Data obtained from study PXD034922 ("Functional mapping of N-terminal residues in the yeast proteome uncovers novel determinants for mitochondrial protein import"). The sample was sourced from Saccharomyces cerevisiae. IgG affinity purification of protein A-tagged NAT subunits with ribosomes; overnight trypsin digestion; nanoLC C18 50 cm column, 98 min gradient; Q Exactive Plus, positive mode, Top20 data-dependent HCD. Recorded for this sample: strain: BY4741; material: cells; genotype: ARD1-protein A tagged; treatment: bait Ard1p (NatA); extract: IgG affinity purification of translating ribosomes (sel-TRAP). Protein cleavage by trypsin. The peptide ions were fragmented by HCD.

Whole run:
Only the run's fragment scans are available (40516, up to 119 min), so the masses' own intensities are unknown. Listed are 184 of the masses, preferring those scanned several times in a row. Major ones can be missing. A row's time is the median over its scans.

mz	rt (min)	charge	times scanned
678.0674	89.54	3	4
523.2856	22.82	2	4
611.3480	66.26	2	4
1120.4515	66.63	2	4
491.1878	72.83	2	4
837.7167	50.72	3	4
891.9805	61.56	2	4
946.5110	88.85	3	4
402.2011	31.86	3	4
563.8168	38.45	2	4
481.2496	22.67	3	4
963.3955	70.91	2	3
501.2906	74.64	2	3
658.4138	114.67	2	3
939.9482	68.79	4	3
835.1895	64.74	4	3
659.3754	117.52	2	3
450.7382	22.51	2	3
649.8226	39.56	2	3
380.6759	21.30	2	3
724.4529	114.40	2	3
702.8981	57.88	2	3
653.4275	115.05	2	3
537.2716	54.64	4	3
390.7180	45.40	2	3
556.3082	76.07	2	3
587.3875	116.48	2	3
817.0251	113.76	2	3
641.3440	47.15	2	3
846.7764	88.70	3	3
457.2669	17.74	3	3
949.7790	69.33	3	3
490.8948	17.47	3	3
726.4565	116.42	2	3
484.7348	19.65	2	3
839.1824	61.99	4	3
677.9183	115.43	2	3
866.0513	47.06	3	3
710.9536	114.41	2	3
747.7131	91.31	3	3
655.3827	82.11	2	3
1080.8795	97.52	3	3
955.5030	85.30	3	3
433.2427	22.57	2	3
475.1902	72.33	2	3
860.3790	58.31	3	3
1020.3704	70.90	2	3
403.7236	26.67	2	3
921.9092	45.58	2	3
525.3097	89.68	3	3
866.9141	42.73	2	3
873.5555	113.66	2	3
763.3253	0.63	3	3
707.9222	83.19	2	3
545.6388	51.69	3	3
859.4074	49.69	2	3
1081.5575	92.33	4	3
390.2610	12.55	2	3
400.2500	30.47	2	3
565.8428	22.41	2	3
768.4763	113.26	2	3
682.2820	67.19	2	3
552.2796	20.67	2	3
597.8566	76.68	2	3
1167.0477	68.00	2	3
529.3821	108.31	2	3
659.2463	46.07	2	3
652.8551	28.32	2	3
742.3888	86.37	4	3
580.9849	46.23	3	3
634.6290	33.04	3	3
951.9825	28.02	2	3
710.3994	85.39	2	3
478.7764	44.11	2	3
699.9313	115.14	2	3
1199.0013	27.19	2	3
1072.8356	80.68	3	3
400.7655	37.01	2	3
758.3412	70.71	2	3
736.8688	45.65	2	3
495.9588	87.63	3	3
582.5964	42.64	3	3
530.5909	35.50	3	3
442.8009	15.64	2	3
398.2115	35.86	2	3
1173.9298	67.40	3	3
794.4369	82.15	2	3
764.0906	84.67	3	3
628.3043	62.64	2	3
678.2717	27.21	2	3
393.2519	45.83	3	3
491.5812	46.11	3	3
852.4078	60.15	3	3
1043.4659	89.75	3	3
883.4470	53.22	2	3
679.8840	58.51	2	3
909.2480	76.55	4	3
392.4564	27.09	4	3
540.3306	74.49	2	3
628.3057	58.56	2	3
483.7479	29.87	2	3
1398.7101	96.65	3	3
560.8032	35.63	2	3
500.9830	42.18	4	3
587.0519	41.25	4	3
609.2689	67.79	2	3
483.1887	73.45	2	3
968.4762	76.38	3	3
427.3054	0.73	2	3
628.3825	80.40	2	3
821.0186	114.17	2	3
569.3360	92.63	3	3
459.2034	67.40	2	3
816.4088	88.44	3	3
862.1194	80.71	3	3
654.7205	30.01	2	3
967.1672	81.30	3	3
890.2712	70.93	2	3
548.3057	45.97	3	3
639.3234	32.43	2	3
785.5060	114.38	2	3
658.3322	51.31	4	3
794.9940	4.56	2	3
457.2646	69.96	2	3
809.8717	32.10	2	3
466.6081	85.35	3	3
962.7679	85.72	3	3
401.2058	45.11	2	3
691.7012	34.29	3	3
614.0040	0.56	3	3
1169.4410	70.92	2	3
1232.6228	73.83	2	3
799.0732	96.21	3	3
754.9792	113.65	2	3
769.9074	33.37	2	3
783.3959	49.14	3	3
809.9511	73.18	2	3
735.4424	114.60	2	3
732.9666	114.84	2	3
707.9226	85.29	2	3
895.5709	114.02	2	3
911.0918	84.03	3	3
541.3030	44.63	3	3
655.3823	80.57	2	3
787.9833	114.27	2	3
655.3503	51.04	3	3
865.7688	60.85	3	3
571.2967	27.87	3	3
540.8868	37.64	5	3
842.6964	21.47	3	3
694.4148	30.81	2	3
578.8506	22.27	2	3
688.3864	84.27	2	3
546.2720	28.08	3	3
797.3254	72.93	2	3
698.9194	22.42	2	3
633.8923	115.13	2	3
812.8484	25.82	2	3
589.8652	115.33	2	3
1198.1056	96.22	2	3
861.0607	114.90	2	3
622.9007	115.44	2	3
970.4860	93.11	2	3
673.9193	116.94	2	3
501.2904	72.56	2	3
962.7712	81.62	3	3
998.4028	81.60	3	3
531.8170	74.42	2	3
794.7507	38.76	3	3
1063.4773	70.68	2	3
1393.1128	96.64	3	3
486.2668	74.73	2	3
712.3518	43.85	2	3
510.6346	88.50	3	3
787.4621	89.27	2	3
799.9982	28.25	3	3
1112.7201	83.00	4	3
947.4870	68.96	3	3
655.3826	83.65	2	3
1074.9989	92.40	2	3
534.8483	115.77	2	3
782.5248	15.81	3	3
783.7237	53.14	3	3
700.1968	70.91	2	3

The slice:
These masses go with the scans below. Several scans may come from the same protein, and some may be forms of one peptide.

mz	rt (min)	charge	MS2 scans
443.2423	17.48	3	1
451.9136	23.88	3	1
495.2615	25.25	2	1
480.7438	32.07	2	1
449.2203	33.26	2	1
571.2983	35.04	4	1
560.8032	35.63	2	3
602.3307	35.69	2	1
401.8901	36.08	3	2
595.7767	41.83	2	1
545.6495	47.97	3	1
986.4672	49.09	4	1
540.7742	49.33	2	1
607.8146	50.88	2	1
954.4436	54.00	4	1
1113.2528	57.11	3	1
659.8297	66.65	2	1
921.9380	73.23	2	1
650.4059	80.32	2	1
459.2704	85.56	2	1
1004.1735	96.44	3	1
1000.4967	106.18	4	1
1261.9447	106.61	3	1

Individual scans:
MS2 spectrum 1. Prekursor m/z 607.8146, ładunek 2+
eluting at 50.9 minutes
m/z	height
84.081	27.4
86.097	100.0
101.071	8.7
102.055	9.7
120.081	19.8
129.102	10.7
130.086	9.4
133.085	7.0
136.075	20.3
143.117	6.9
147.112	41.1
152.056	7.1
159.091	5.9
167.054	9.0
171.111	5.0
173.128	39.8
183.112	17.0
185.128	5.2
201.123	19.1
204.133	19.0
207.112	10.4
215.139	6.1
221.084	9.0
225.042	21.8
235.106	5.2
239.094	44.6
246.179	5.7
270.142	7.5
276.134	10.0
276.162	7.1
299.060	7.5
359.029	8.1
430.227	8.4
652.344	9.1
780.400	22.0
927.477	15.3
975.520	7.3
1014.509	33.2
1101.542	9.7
Match: LSSFQFQMVK
Match probability: 0.99
Source protein: 25S rRNA (cytosine(2278)-C(5))-methyltransferase (RCM1, P53972)
Assignments:
ion	m/z
y1 +K	147.112
y2 +V	246.179
y5 +FQM	652.344
y6 +Q	780.400
y7 +F	927.477
y8 +S	1014.509
y9 +S	1101.542
b2 +LS	201.123
y1-H2O	129.102
y1-NH3	130.086
b2-H2O	183.112
b3-H2O	270.142
a2	173.128
int. SF-CO	207.112
int. SF	235.106
int. FQ	276.134
K-NH3 immonium	84.081
L/I immonium	86.097
Q immonium	101.071
F immonium	120.081

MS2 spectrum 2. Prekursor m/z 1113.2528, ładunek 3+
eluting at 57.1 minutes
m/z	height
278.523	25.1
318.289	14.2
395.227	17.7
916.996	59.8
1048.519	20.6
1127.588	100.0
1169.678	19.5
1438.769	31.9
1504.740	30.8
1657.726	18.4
Match: YVKPMTSVANASPASPPLSPTIPETDVLQTPK via the M+1 peak
Match probability: 0.60
Source protein: Flippase kinase 1 (FPK1, P53739), if the peptide is right
Assignments:
ion	m/z
y10	1127.588
y13 +PTI	1438.769
y17^2	916.996
b15	1504.740
int. SPPL	395.227

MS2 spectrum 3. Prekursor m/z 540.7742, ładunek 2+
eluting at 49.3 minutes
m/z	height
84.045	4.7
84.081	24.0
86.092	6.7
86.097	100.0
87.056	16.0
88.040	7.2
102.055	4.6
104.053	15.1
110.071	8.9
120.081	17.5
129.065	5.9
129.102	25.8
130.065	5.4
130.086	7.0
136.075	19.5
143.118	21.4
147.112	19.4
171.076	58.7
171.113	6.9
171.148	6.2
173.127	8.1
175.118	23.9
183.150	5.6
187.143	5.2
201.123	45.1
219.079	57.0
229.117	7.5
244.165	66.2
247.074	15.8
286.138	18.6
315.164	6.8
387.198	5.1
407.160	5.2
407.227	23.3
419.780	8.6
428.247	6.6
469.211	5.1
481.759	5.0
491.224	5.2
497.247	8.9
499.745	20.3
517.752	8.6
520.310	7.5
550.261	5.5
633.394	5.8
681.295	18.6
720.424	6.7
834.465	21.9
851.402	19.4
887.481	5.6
Match: DMNSILYPK
Match probability: 0.99
Source protein: Eisosome protein SEG1 (SEG1, Q04279)
Assignments:
ion	m/z
y1 +K	147.112
y2 +P	244.165
y3 +Y	407.227
y4 +L	520.310
y5 +I	633.394
y6 +S	720.424
y7 +N	834.465
b2 +DM	247.074
y1-H2O	129.102
y1-NH3	130.086
a1	88.040
a2	219.079
int. SI-CO	173.127
int. SI	201.123
int. NSI	315.164
int. NSIL	428.247
K-NH3 immonium	84.081
L/I immonium	86.097
N immonium	87.056
M immonium	104.053
Y immonium	136.075

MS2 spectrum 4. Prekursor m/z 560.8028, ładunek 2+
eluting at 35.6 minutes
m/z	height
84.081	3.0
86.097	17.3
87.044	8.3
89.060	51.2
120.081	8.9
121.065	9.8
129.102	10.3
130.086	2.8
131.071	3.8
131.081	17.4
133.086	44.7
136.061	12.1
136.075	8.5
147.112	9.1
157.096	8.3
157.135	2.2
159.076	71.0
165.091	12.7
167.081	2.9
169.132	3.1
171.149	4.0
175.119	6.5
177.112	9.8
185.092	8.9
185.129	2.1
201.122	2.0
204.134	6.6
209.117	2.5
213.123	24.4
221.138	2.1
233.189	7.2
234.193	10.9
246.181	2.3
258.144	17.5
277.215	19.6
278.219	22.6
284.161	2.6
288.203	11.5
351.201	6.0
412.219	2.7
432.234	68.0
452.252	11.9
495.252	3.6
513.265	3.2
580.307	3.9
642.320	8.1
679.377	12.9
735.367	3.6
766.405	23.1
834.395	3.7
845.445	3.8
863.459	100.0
Match: SAVPSVQTFGK
Match probability: 0.99
Source protein: Small ribosomal subunit protein uS9A (RPS16A, P0CX51)
Assignments:
ion	m/z
y1 +K	147.112
y2 +G	204.134
y3 +F	351.201
y4 +T	452.252
y5 +Q	580.307
y6 +V	679.377
y7 +S	766.405
y8 +P	863.459
y8^2	432.234
b2 +SA	159.076
b3 +V	258.144
y1-H2O	129.102
y1-NH3	130.086
y8-H2O	845.445
a2	131.081
int. PS-CO	157.096
int. PS-H2O	167.081
int. PS	185.092
int. VPS	284.161
int. PSVQ	412.219
int. PSVQT	513.265
K-NH3 immonium	84.081
F immonium	120.081

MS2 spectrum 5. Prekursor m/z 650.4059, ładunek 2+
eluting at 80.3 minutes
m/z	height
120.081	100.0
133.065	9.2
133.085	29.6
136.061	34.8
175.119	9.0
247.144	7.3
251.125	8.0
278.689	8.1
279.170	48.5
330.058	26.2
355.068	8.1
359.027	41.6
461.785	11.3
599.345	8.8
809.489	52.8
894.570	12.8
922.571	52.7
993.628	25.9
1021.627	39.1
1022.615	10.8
Match: LRESLPLIVFL
Match probability: 0.80
Source protein: Small ribosomal subunit protein eS4B (RPS4B, P0CX36), if the peptide is right
Assignments:
ion	m/z
y2 +FL	279.170
b5	599.345
b7 +PL	809.489
b8 +I	922.571
b8^2	461.785
b9 +V	1021.627
a8	894.570
int. VF	247.144
F immonium	120.081

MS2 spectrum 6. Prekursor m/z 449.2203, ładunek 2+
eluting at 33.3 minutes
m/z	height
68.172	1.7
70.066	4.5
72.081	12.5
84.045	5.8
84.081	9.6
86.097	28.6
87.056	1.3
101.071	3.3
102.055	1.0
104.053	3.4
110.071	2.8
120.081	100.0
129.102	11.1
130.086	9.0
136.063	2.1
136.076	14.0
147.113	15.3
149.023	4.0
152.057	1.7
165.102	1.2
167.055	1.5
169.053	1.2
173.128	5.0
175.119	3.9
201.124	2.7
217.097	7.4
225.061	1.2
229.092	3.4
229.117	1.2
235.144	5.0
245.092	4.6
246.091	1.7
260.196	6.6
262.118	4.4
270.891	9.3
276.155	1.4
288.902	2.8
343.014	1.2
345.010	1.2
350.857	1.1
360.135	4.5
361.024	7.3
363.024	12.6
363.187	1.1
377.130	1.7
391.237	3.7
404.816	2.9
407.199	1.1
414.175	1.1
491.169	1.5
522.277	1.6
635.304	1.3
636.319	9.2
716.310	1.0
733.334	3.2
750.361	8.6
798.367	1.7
Match: FNNMMLK
Match probability: 0.99
Source protein: Nonsense-mediated decay protein 4 (NMD4, Q12129)
Assignments:
ion	m/z
y1 +K	147.113
y2 +L	260.196
y3 +M	391.237
y4 +M	522.277
y5 +N	636.319
y6 +N	750.361
b2 +FN	262.118
y1-H2O	129.102
y1-NH3	130.086
y6-NH3	733.334
b2-NH3	245.092
int. NN	229.092
int. NM	246.091
int. NNM	360.135
int. NMM	377.130
K-NH3 immonium	84.081
L/I immonium	86.097
N immonium	87.056
M immonium	104.053
F immonium	120.081

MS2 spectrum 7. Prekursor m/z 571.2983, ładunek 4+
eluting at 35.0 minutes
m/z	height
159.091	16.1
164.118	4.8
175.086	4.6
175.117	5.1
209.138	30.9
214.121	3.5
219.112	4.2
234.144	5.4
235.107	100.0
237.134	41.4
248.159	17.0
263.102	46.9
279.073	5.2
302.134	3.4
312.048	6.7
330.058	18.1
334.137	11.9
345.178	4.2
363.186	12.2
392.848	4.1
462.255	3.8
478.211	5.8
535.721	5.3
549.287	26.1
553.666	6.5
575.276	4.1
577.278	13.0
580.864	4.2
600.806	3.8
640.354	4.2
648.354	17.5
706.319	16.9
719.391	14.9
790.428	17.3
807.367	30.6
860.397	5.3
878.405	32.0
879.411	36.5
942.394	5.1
Match: HVPSKPVSNTTSWAAAVSVDTK
Match probability: 0.90
Source protein: RNA polymerase II degradation factor 1 (DEF1, P35732)
Assignments:
ion	m/z
y2 +TK	248.159
y3 +D	363.186
y4 +V	462.255
y5 +S	549.287
y6 +V	648.354
y7 +A	719.391
y8 +A	790.428
b2 +HV	237.134
y3-H2O	345.178
a2	209.138
int. SVD	302.134
W immonium	159.091

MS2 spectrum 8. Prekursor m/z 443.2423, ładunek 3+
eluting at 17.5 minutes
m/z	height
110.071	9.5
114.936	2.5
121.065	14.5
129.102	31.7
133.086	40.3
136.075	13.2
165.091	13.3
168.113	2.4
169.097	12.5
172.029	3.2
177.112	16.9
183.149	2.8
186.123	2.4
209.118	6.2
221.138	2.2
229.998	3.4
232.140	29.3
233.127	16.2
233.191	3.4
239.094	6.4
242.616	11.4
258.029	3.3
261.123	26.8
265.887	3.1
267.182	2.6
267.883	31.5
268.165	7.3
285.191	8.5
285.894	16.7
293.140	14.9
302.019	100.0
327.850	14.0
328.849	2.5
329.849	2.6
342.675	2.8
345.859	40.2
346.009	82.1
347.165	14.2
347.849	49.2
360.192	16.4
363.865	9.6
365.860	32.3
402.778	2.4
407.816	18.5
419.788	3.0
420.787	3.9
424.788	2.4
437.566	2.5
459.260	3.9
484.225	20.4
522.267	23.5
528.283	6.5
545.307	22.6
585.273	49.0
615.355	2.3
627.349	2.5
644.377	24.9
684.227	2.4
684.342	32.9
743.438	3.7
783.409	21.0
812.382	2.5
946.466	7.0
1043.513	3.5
Match: KGVPYVVTHDGR
Match probability: 0.99
Source protein: Small ribosomal subunit protein eS4B (RPS4B, P0CX36)
Assignments:
ion	m/z
y2 +GR	232.140
y3 +D	347.165
y4 +H	484.225
y4^2	242.616
y5 +T	585.273
y5^2	293.140
y6 +V	684.342
y6^2	342.675
y7 +V	783.409
y8 +Y	946.466
y9^2 +P	522.267
b2 +KG	186.123
b3 +V	285.191
b5 +PY	545.307
b6 +V	644.377
b7 +V	743.438
b2-H2O	168.113
b2-NH3	169.097
b3-H2O	267.182
b3-NH3	268.165
b5-NH3	528.283
b6-NH3	627.349
prec-NH3^3	437.566
int. VPY	360.192
int. VPYV	459.260
H immonium	110.071
Y immonium	136.075

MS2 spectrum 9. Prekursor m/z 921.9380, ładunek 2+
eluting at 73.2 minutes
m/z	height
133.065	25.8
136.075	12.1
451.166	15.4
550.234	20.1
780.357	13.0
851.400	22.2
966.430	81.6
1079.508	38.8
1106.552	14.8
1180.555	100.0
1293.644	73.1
Match: GFMDVITLDATNENFR
Match probability: 0.90
Source protein: Small ribosomal subunit protein eS4B (RPS4B, P0CX36)
Assignments:
ion	m/z
y6	780.357
y7 +A	851.400
y8 +D	966.430
y9 +L	1079.508
y10 +T	1180.555
y11 +I	1293.644
b4	451.166
b5 +V	550.234

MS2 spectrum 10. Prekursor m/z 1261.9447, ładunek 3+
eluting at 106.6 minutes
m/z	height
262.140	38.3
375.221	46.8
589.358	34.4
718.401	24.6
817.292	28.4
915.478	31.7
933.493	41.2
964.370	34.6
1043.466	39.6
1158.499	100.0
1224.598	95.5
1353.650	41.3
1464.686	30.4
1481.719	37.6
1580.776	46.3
Match: IDTLTELFPDWTSDDLIDIVQEYDDLETIIDK
Match probability: 0.90
Source protein: RNA polymerase II degradation factor 1 (DEF1, P35732)
Assignments:
ion	m/z
y2 +DK	262.140
y3 +I	375.221
y5 +TI	589.358
y6 +E	718.401
y10	1224.598
y11 +E	1353.650
y12 +Q	1481.719
y13 +V	1580.776
b8	933.493
y12-NH3	1464.686
b8-H2O	915.478

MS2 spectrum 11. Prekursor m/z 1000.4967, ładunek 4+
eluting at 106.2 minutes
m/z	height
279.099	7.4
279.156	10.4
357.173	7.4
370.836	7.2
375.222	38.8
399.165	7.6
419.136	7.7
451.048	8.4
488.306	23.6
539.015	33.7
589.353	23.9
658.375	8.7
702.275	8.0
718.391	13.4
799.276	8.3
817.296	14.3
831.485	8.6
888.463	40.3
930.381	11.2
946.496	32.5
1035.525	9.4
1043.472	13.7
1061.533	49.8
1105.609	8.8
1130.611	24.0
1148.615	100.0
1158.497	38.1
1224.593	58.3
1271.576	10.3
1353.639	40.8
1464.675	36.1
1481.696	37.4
Against scan 10, this peptide measures about 215.15 Da heavier. Recurring here: scan 10's y3, y5, y6, y10, y11 and y12. Moved by the same mass: scan 10's b8 to 1148.615 (b10 here).
Match: SKIDTLTELFPDWTSDDLIDIVQEYDDLETIIDK
Match probability: 0.90
Source protein: RNA polymerase II degradation factor 1 (DEF1, P35732)
Assignments:
ion	m/z
y3 +IDK	375.222
y4 +I	488.306
y5 +T	589.353
y6 +E	718.391
y7 +L	831.485
y8 +D	946.496
y9 +D	1061.533
y10 +Y	1224.593
y11 +E	1353.639
y12 +Q	1481.696
b6	658.375
b8 +TE	888.463
b10 +LF	1148.615
y12-NH3	1464.675
b10-H2O	1130.611
int. YD	279.099
int. VQE	357.173
int. PDW	399.165
int. TSDD	419.136
int. PDWTSD	702.275

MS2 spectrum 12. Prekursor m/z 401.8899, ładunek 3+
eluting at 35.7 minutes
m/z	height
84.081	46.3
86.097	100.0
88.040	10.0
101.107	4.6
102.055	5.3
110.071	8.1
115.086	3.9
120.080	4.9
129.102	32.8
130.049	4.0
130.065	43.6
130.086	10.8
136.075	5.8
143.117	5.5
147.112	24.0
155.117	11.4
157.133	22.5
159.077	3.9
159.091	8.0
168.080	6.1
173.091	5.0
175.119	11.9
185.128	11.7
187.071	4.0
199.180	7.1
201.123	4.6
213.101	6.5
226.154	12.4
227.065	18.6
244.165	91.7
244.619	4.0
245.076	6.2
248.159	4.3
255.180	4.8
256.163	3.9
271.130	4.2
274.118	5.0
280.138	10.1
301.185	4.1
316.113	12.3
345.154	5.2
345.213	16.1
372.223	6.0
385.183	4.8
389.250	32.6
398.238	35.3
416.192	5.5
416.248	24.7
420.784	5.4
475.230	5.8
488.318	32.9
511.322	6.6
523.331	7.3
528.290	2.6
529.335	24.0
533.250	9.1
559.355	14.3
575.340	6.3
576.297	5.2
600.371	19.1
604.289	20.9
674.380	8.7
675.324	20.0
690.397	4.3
Match: KMSWAAIATPK
Match probability: 0.99
Source protein: RNA polymerase II degradation factor 1 (DEF1, P35732)
Assignments:
ion	m/z
y1 +K	147.112
y2 +P	244.165
y3 +T	345.213
y4 +A	416.248
y5 +I	529.335
y6 +A	600.371
b4	533.250
b5 +A	604.289
b6 +A	675.324
y1-H2O	129.102
y1-NH3	130.086
y2-H2O	226.154
y4-H2O	398.238
y5-H2O	511.322
y5-H2O^2	256.163
a1	101.107
a5	576.297
int. AI-CO	157.133
int. AT	173.091
int. AI	185.128
int. SW	274.118
int. SWA	345.154
int. SWAA	416.192
K-NH3 immonium	84.081
L/I immonium	86.097
W immonium	159.091

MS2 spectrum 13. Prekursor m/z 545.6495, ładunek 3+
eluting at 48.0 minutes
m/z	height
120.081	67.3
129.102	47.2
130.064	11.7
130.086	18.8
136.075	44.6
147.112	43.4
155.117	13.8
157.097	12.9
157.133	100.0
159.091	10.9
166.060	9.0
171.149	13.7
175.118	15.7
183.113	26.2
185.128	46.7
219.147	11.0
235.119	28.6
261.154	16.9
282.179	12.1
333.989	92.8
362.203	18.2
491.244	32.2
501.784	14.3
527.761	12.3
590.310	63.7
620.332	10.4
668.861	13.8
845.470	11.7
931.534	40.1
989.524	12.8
Match: not identified

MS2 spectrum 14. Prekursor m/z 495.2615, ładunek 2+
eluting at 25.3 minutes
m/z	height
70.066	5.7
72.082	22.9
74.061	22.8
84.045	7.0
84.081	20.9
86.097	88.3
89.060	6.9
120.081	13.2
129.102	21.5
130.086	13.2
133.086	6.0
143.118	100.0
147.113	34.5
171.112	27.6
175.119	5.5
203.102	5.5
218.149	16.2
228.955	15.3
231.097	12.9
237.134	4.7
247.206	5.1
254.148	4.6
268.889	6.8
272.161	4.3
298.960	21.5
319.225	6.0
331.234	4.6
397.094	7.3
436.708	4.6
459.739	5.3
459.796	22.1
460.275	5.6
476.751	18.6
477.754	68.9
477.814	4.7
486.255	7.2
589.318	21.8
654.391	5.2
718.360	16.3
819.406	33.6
Match: GLTEEEIAK
Match probability: 0.99
Source protein: U3 small nucleolar RNA-associated protein 12 (DIP2, Q12220)
Assignments:
ion	m/z
y1 +K	147.113
y2 +A	218.149
y3 +I	331.234
y4 +E	460.275
y5 +E	589.318
y6 +E	718.360
y7 +T	819.406
b2 +GL	171.112
b3 +T	272.161
y1-H2O	129.102
y1-NH3	130.086
b3-H2O	254.148
a2	143.118
prec-H2O^2	486.255
int. TE-CO	203.102
int. TE	231.097
T immonium	74.061
E-H2O immonium	84.045
K-NH3 immonium	84.081
L/I immonium	86.097

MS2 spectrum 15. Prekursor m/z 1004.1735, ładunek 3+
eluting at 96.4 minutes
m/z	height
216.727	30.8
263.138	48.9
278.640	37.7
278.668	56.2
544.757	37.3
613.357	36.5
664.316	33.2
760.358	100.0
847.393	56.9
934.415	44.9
Match: DSLLLALYSPDGILDVYNLSSPDQASSR via the M+1 peak
Match probability: 0.60
Source protein: Pre-mRNA-processing factor 19 (PRP19, P32523), if the peptide is right
Assignments:
ion	m/z
y7	760.358
y8 +S	847.393
y9 +S	934.415
b6	613.357
int. VY	263.138

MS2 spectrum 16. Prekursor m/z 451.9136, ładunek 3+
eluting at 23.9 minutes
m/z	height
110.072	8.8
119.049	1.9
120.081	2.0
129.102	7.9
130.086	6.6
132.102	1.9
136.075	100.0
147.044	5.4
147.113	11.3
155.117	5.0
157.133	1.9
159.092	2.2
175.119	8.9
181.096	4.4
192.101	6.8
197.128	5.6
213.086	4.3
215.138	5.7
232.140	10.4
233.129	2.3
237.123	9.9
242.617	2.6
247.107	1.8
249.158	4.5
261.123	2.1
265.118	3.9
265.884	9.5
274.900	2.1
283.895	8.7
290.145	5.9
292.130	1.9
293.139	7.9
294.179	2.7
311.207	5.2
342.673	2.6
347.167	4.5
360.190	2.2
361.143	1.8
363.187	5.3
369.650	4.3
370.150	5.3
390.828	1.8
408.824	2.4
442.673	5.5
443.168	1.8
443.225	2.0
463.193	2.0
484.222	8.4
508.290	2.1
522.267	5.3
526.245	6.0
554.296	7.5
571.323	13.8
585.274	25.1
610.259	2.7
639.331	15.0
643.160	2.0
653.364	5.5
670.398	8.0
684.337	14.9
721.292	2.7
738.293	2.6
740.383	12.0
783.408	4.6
Relative to scan 8, this peptide measures about 26.01 Da heavier. Recurring here: scan 8's y4, y4^2, y5, y5^2, y6, y6^2, y7 and y9^2. Moved by the same mass: that scan's b3 to 311.207, b5 to 571.323, b6 to 670.398.
Match: [Delta:H(2)C(2)]-KGVPYVVTHDGR
Match probability: 0.85
Source protein: Small ribosomal subunit protein eS4B (RPS4B, P0CX36)
Assignments:
ion	m/z
y1 +R	175.119
y2 +G	232.140
y3 +D	347.167
y4 +H	484.222
y4^2	242.617
y5 +T	585.274
y5^2	293.139
y6 +V	684.337
y6^2	342.673
y7 +V	783.408
y9^2 +PY	522.267
b1 +[Delta:H(2)C(2)]-K	155.117
b3 +GV	311.207
b5 +PY	571.323
b6 +V	670.398
b3-NH3	294.179
b5-NH3	554.296
b6-NH3	653.364
int. VP	197.128
int. PY-CO	233.129
int. PY	261.123
int. VPY	360.190
H immonium	110.072
Y immonium	136.075

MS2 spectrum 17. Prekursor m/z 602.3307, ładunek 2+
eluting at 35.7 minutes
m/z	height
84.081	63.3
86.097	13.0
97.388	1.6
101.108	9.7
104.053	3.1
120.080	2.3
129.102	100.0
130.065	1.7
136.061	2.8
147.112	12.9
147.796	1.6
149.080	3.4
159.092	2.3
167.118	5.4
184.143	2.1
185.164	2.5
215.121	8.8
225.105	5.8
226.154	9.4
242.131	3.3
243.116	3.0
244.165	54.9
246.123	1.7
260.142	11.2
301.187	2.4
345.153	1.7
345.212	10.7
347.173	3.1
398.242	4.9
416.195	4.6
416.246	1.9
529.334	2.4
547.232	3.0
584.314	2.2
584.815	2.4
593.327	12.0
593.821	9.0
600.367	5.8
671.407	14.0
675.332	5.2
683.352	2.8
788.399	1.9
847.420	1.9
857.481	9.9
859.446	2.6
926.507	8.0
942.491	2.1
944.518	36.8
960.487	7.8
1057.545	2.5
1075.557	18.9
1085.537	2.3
Same neutral mass as scan 12, at another charge and at about the same time. The peaks in common include scan 12's b6, y1, y2, y3, y4, y5 and y6.
Match: KMSWAAIATPK
Match probability: 0.99
Source protein: RNA polymerase II degradation factor 1 (DEF1, P35732)
Assignments:
ion	m/z
y1 +K	147.112
y2 +P	244.165
y3 +T	345.212
y4 +A	416.246
y5 +I	529.334
y6 +A	600.367
y7 +A	671.407
y8 +W	857.481
y9 +S	944.518
y10 +M	1075.557
b2 +KM	260.142
b3 +S	347.173
b6 +WAA	675.332
b7 +I	788.399
b8 +A	859.446
b9 +T	960.487
b10 +P	1057.545
y1-H2O	129.102
y2-H2O	226.154
y4-H2O	398.242
y9-H2O	926.507
b2-H2O	242.131
b2-NH3	243.116
b9-H2O	942.491
a1	101.108
prec-H2O^2	593.327
prec-NH3^2	593.821
int. SWA	345.153
K-NH3 immonium	84.081
L/I immonium	86.097
M immonium	104.053
W immonium	159.092

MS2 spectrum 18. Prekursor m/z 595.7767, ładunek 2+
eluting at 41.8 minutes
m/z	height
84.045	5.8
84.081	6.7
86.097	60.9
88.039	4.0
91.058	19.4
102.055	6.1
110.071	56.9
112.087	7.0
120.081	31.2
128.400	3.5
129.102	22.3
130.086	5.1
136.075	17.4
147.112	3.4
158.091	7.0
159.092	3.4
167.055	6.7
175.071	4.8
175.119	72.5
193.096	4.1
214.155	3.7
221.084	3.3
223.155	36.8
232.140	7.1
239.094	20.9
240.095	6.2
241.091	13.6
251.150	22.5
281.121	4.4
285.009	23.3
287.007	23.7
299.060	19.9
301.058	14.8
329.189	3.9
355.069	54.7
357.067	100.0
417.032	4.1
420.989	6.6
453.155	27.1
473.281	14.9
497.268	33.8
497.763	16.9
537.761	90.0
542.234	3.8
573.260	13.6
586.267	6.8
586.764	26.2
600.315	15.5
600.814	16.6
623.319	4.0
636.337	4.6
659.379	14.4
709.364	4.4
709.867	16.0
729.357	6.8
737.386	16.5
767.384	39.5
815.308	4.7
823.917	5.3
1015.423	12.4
Match: no reliable match

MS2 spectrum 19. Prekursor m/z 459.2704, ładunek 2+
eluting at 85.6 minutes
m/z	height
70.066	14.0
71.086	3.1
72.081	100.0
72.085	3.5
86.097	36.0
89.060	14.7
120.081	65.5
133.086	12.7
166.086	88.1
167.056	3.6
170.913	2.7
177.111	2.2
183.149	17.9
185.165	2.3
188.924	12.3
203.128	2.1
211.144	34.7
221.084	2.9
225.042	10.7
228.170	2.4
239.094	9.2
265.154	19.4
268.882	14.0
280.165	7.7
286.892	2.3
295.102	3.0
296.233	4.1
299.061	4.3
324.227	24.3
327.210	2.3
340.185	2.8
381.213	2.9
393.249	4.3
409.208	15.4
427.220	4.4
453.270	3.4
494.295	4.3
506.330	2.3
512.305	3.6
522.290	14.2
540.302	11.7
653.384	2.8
Match: ESLPLIVF
Match probability: 0.95
Source protein: Small ribosomal subunit protein eS4B (RPS4B, P0CX36)
Assignments:
ion	m/z
y1 +F	166.086
y2 +V	265.154
b4	427.220
b5 +L	540.302
b6 +I	653.384
b4-H2O	409.208
b5-H2O	522.290
a5	512.305
int. LP-CO	183.149
int. LP	211.144
int. LPL	324.227
P immonium	70.066
V immonium	72.081
L/I immonium	86.097
F immonium	120.081

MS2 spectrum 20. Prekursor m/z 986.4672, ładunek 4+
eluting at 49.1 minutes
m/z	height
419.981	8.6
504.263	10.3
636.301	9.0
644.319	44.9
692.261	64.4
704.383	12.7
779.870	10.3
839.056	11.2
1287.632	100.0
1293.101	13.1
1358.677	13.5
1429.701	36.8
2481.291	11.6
Match: KEQVKEEEQTAEELEQEQDNVAAPEEEVTVVEEK
Match probability: 0.60
Source protein: RNA polymerase II degradation factor 1 (DEF1, P35732), if the peptide is right
Assignments:
ion	m/z
y4	504.263
y6 +TV	704.383
y11	1287.632
y11^2	644.319
y12 +A	1358.677
b12	1429.701
b13^2 +E	779.870
b22^2	1293.101

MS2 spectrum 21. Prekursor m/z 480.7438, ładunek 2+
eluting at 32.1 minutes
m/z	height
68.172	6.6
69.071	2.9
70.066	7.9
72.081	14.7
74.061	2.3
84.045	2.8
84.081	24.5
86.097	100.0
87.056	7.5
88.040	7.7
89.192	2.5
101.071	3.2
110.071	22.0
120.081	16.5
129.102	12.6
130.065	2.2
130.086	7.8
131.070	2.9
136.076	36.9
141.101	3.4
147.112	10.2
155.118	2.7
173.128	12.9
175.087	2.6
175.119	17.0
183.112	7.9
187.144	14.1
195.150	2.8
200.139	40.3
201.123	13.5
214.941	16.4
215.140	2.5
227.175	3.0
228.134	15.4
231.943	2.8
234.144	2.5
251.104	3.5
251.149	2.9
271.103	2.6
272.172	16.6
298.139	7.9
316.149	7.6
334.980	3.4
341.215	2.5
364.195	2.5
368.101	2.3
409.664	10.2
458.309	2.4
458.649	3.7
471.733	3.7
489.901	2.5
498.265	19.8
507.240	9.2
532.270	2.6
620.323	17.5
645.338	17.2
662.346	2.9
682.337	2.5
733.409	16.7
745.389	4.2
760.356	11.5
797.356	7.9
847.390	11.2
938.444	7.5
Match: ISDFPEPR
Match probability: 0.99
Source protein: Flippase kinase 1 (FPK1, P53739)
Assignments:
ion	m/z
y1 +R	175.119
y2 +P	272.172
y4 +PE	498.265
y5 +F	645.338
y6 +D	760.356
y7 +S	847.390
b2 +IS	201.123
b3 +D	316.149
b2-H2O	183.112
b3-H2O	298.139
a2	173.128
prec-H2O^2	471.733
P immonium	70.066
E-H2O immonium	84.045
L/I immonium	86.097
D immonium	88.040
F immonium	120.081
Looks chimeric with: NLILSDASK (2+), giving y1 147.112, b2 228.134, y2 234.144, b3 341.215, y5 507.240, y6 620.323, y7 733.409

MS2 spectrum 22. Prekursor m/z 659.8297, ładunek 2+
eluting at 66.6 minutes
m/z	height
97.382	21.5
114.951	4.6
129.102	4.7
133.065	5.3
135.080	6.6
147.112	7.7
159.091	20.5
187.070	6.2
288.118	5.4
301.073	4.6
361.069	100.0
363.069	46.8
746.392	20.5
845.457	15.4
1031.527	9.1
Match: DATWVLEDIEK
Match probability: 0.99
Source protein: 25S rRNA (cytosine(2278)-C(5))-methyltransferase (RCM1, P53972)
Assignments:
ion	m/z
y1 +K	147.112
y6	746.392
y7 +V	845.457
y8 +W	1031.527
b2 +DA	187.070
b3 +T	288.118
y1-H2O	129.102
W immonium	159.091

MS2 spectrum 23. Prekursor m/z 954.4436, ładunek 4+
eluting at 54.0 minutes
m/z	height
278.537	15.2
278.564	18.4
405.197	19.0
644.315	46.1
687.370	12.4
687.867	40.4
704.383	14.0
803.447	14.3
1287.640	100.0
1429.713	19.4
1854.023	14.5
Match: EQVKEEEQTAEELEQEQDNVAAPEEEVTVVEEK
Match probability: 0.60
Source protein: RNA polymerase II degradation factor 1 (DEF1, P35732), if the peptide is right
Assignments:
ion	m/z
y3 +EEK	405.197
y6 +TVV	704.383
y7 +V	803.447
y11	1287.640
y11^2	644.315
y13 +AA	1429.713

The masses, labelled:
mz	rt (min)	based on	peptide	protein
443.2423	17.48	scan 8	KGVPYVVTHDGR	RPS4B
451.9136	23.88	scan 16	[Delta:H(2)C(2)]-KGVPYVVTHDGR	RPS4B
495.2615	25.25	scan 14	GLTEEEIAK	DIP2
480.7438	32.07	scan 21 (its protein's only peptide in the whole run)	ISDFPEPR	FPK1 (rests on one peptide)
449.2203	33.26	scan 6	FNNMMLK	NMD4
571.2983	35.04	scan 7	HVPSKPVSNTTSWAAAVSVDTK	DEF1
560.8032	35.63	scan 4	SAVPSVQTFGK	RPS16A
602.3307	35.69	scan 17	KMSWAAIATPK	DEF1
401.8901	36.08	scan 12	KMSWAAIATPK	DEF1
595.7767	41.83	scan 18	unknown	-
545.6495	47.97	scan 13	unknown	-
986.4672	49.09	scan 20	KEQVKEEEQTAEELEQEQDNVAAPEEEVTVVEEK (uncertain)	DEF1, if the peptide is right
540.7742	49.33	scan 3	DMNSILYPK	SEG1
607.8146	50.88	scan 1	LSSFQFQMVK	RCM1
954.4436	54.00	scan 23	EQVKEEEQTAEELEQEQDNVAAPEEEVTVVEEK (uncertain)	DEF1, if the peptide is right
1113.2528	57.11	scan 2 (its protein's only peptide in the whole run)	YVKPMTSVANASPASPPLSPTIPETDVLQTPK via the M+1 peak (uncertain)	FPK1, if the peptide is right (rests on one peptide)
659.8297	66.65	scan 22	DATWVLEDIEK	RCM1
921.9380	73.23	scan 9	GFMDVITLDATNENFR	RPS4B
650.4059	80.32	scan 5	LRESLPLIVFL (uncertain)	RPS4B, if the peptide is right
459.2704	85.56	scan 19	ESLPLIVF	RPS4B
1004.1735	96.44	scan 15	DSLLLALYSPDGILDVYNLSSPDQASSR via the M+1 peak (uncertain)	PRP19, if the peptide is right
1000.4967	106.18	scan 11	SKIDTLTELFPDWTSDDLIDIVQEYDDLETIIDK	DEF1
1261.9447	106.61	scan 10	IDTLTELFPDWTSDDLIDIVQEYDDLETIIDK	DEF1

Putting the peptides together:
- Scans 1 and 22: 2 peptides of 25S rRNA (cytosine(2278)-C(5))-methyltransferase (RCM1, P53972). These scans cover residues 6-16 and 379-388 of its 490 residues.
- Scans 7, 10, 11, 12 and 17: 4 peptides of RNA polymerase II degradation factor 1 (DEF1, P35732). These scans cover residues 24-57, 150-171 and 241-251 of its 738 residues. Scans 20 and 23 may belong here too.
- Scans 8, 9, 16 and 19: 3 peptides of Small ribosomal subunit protein eS4B (RPS4B, P0CX36). These scans cover residues 40-47, 85-100 and 134-145 of its 261 residues. Scan 5 may belong here too.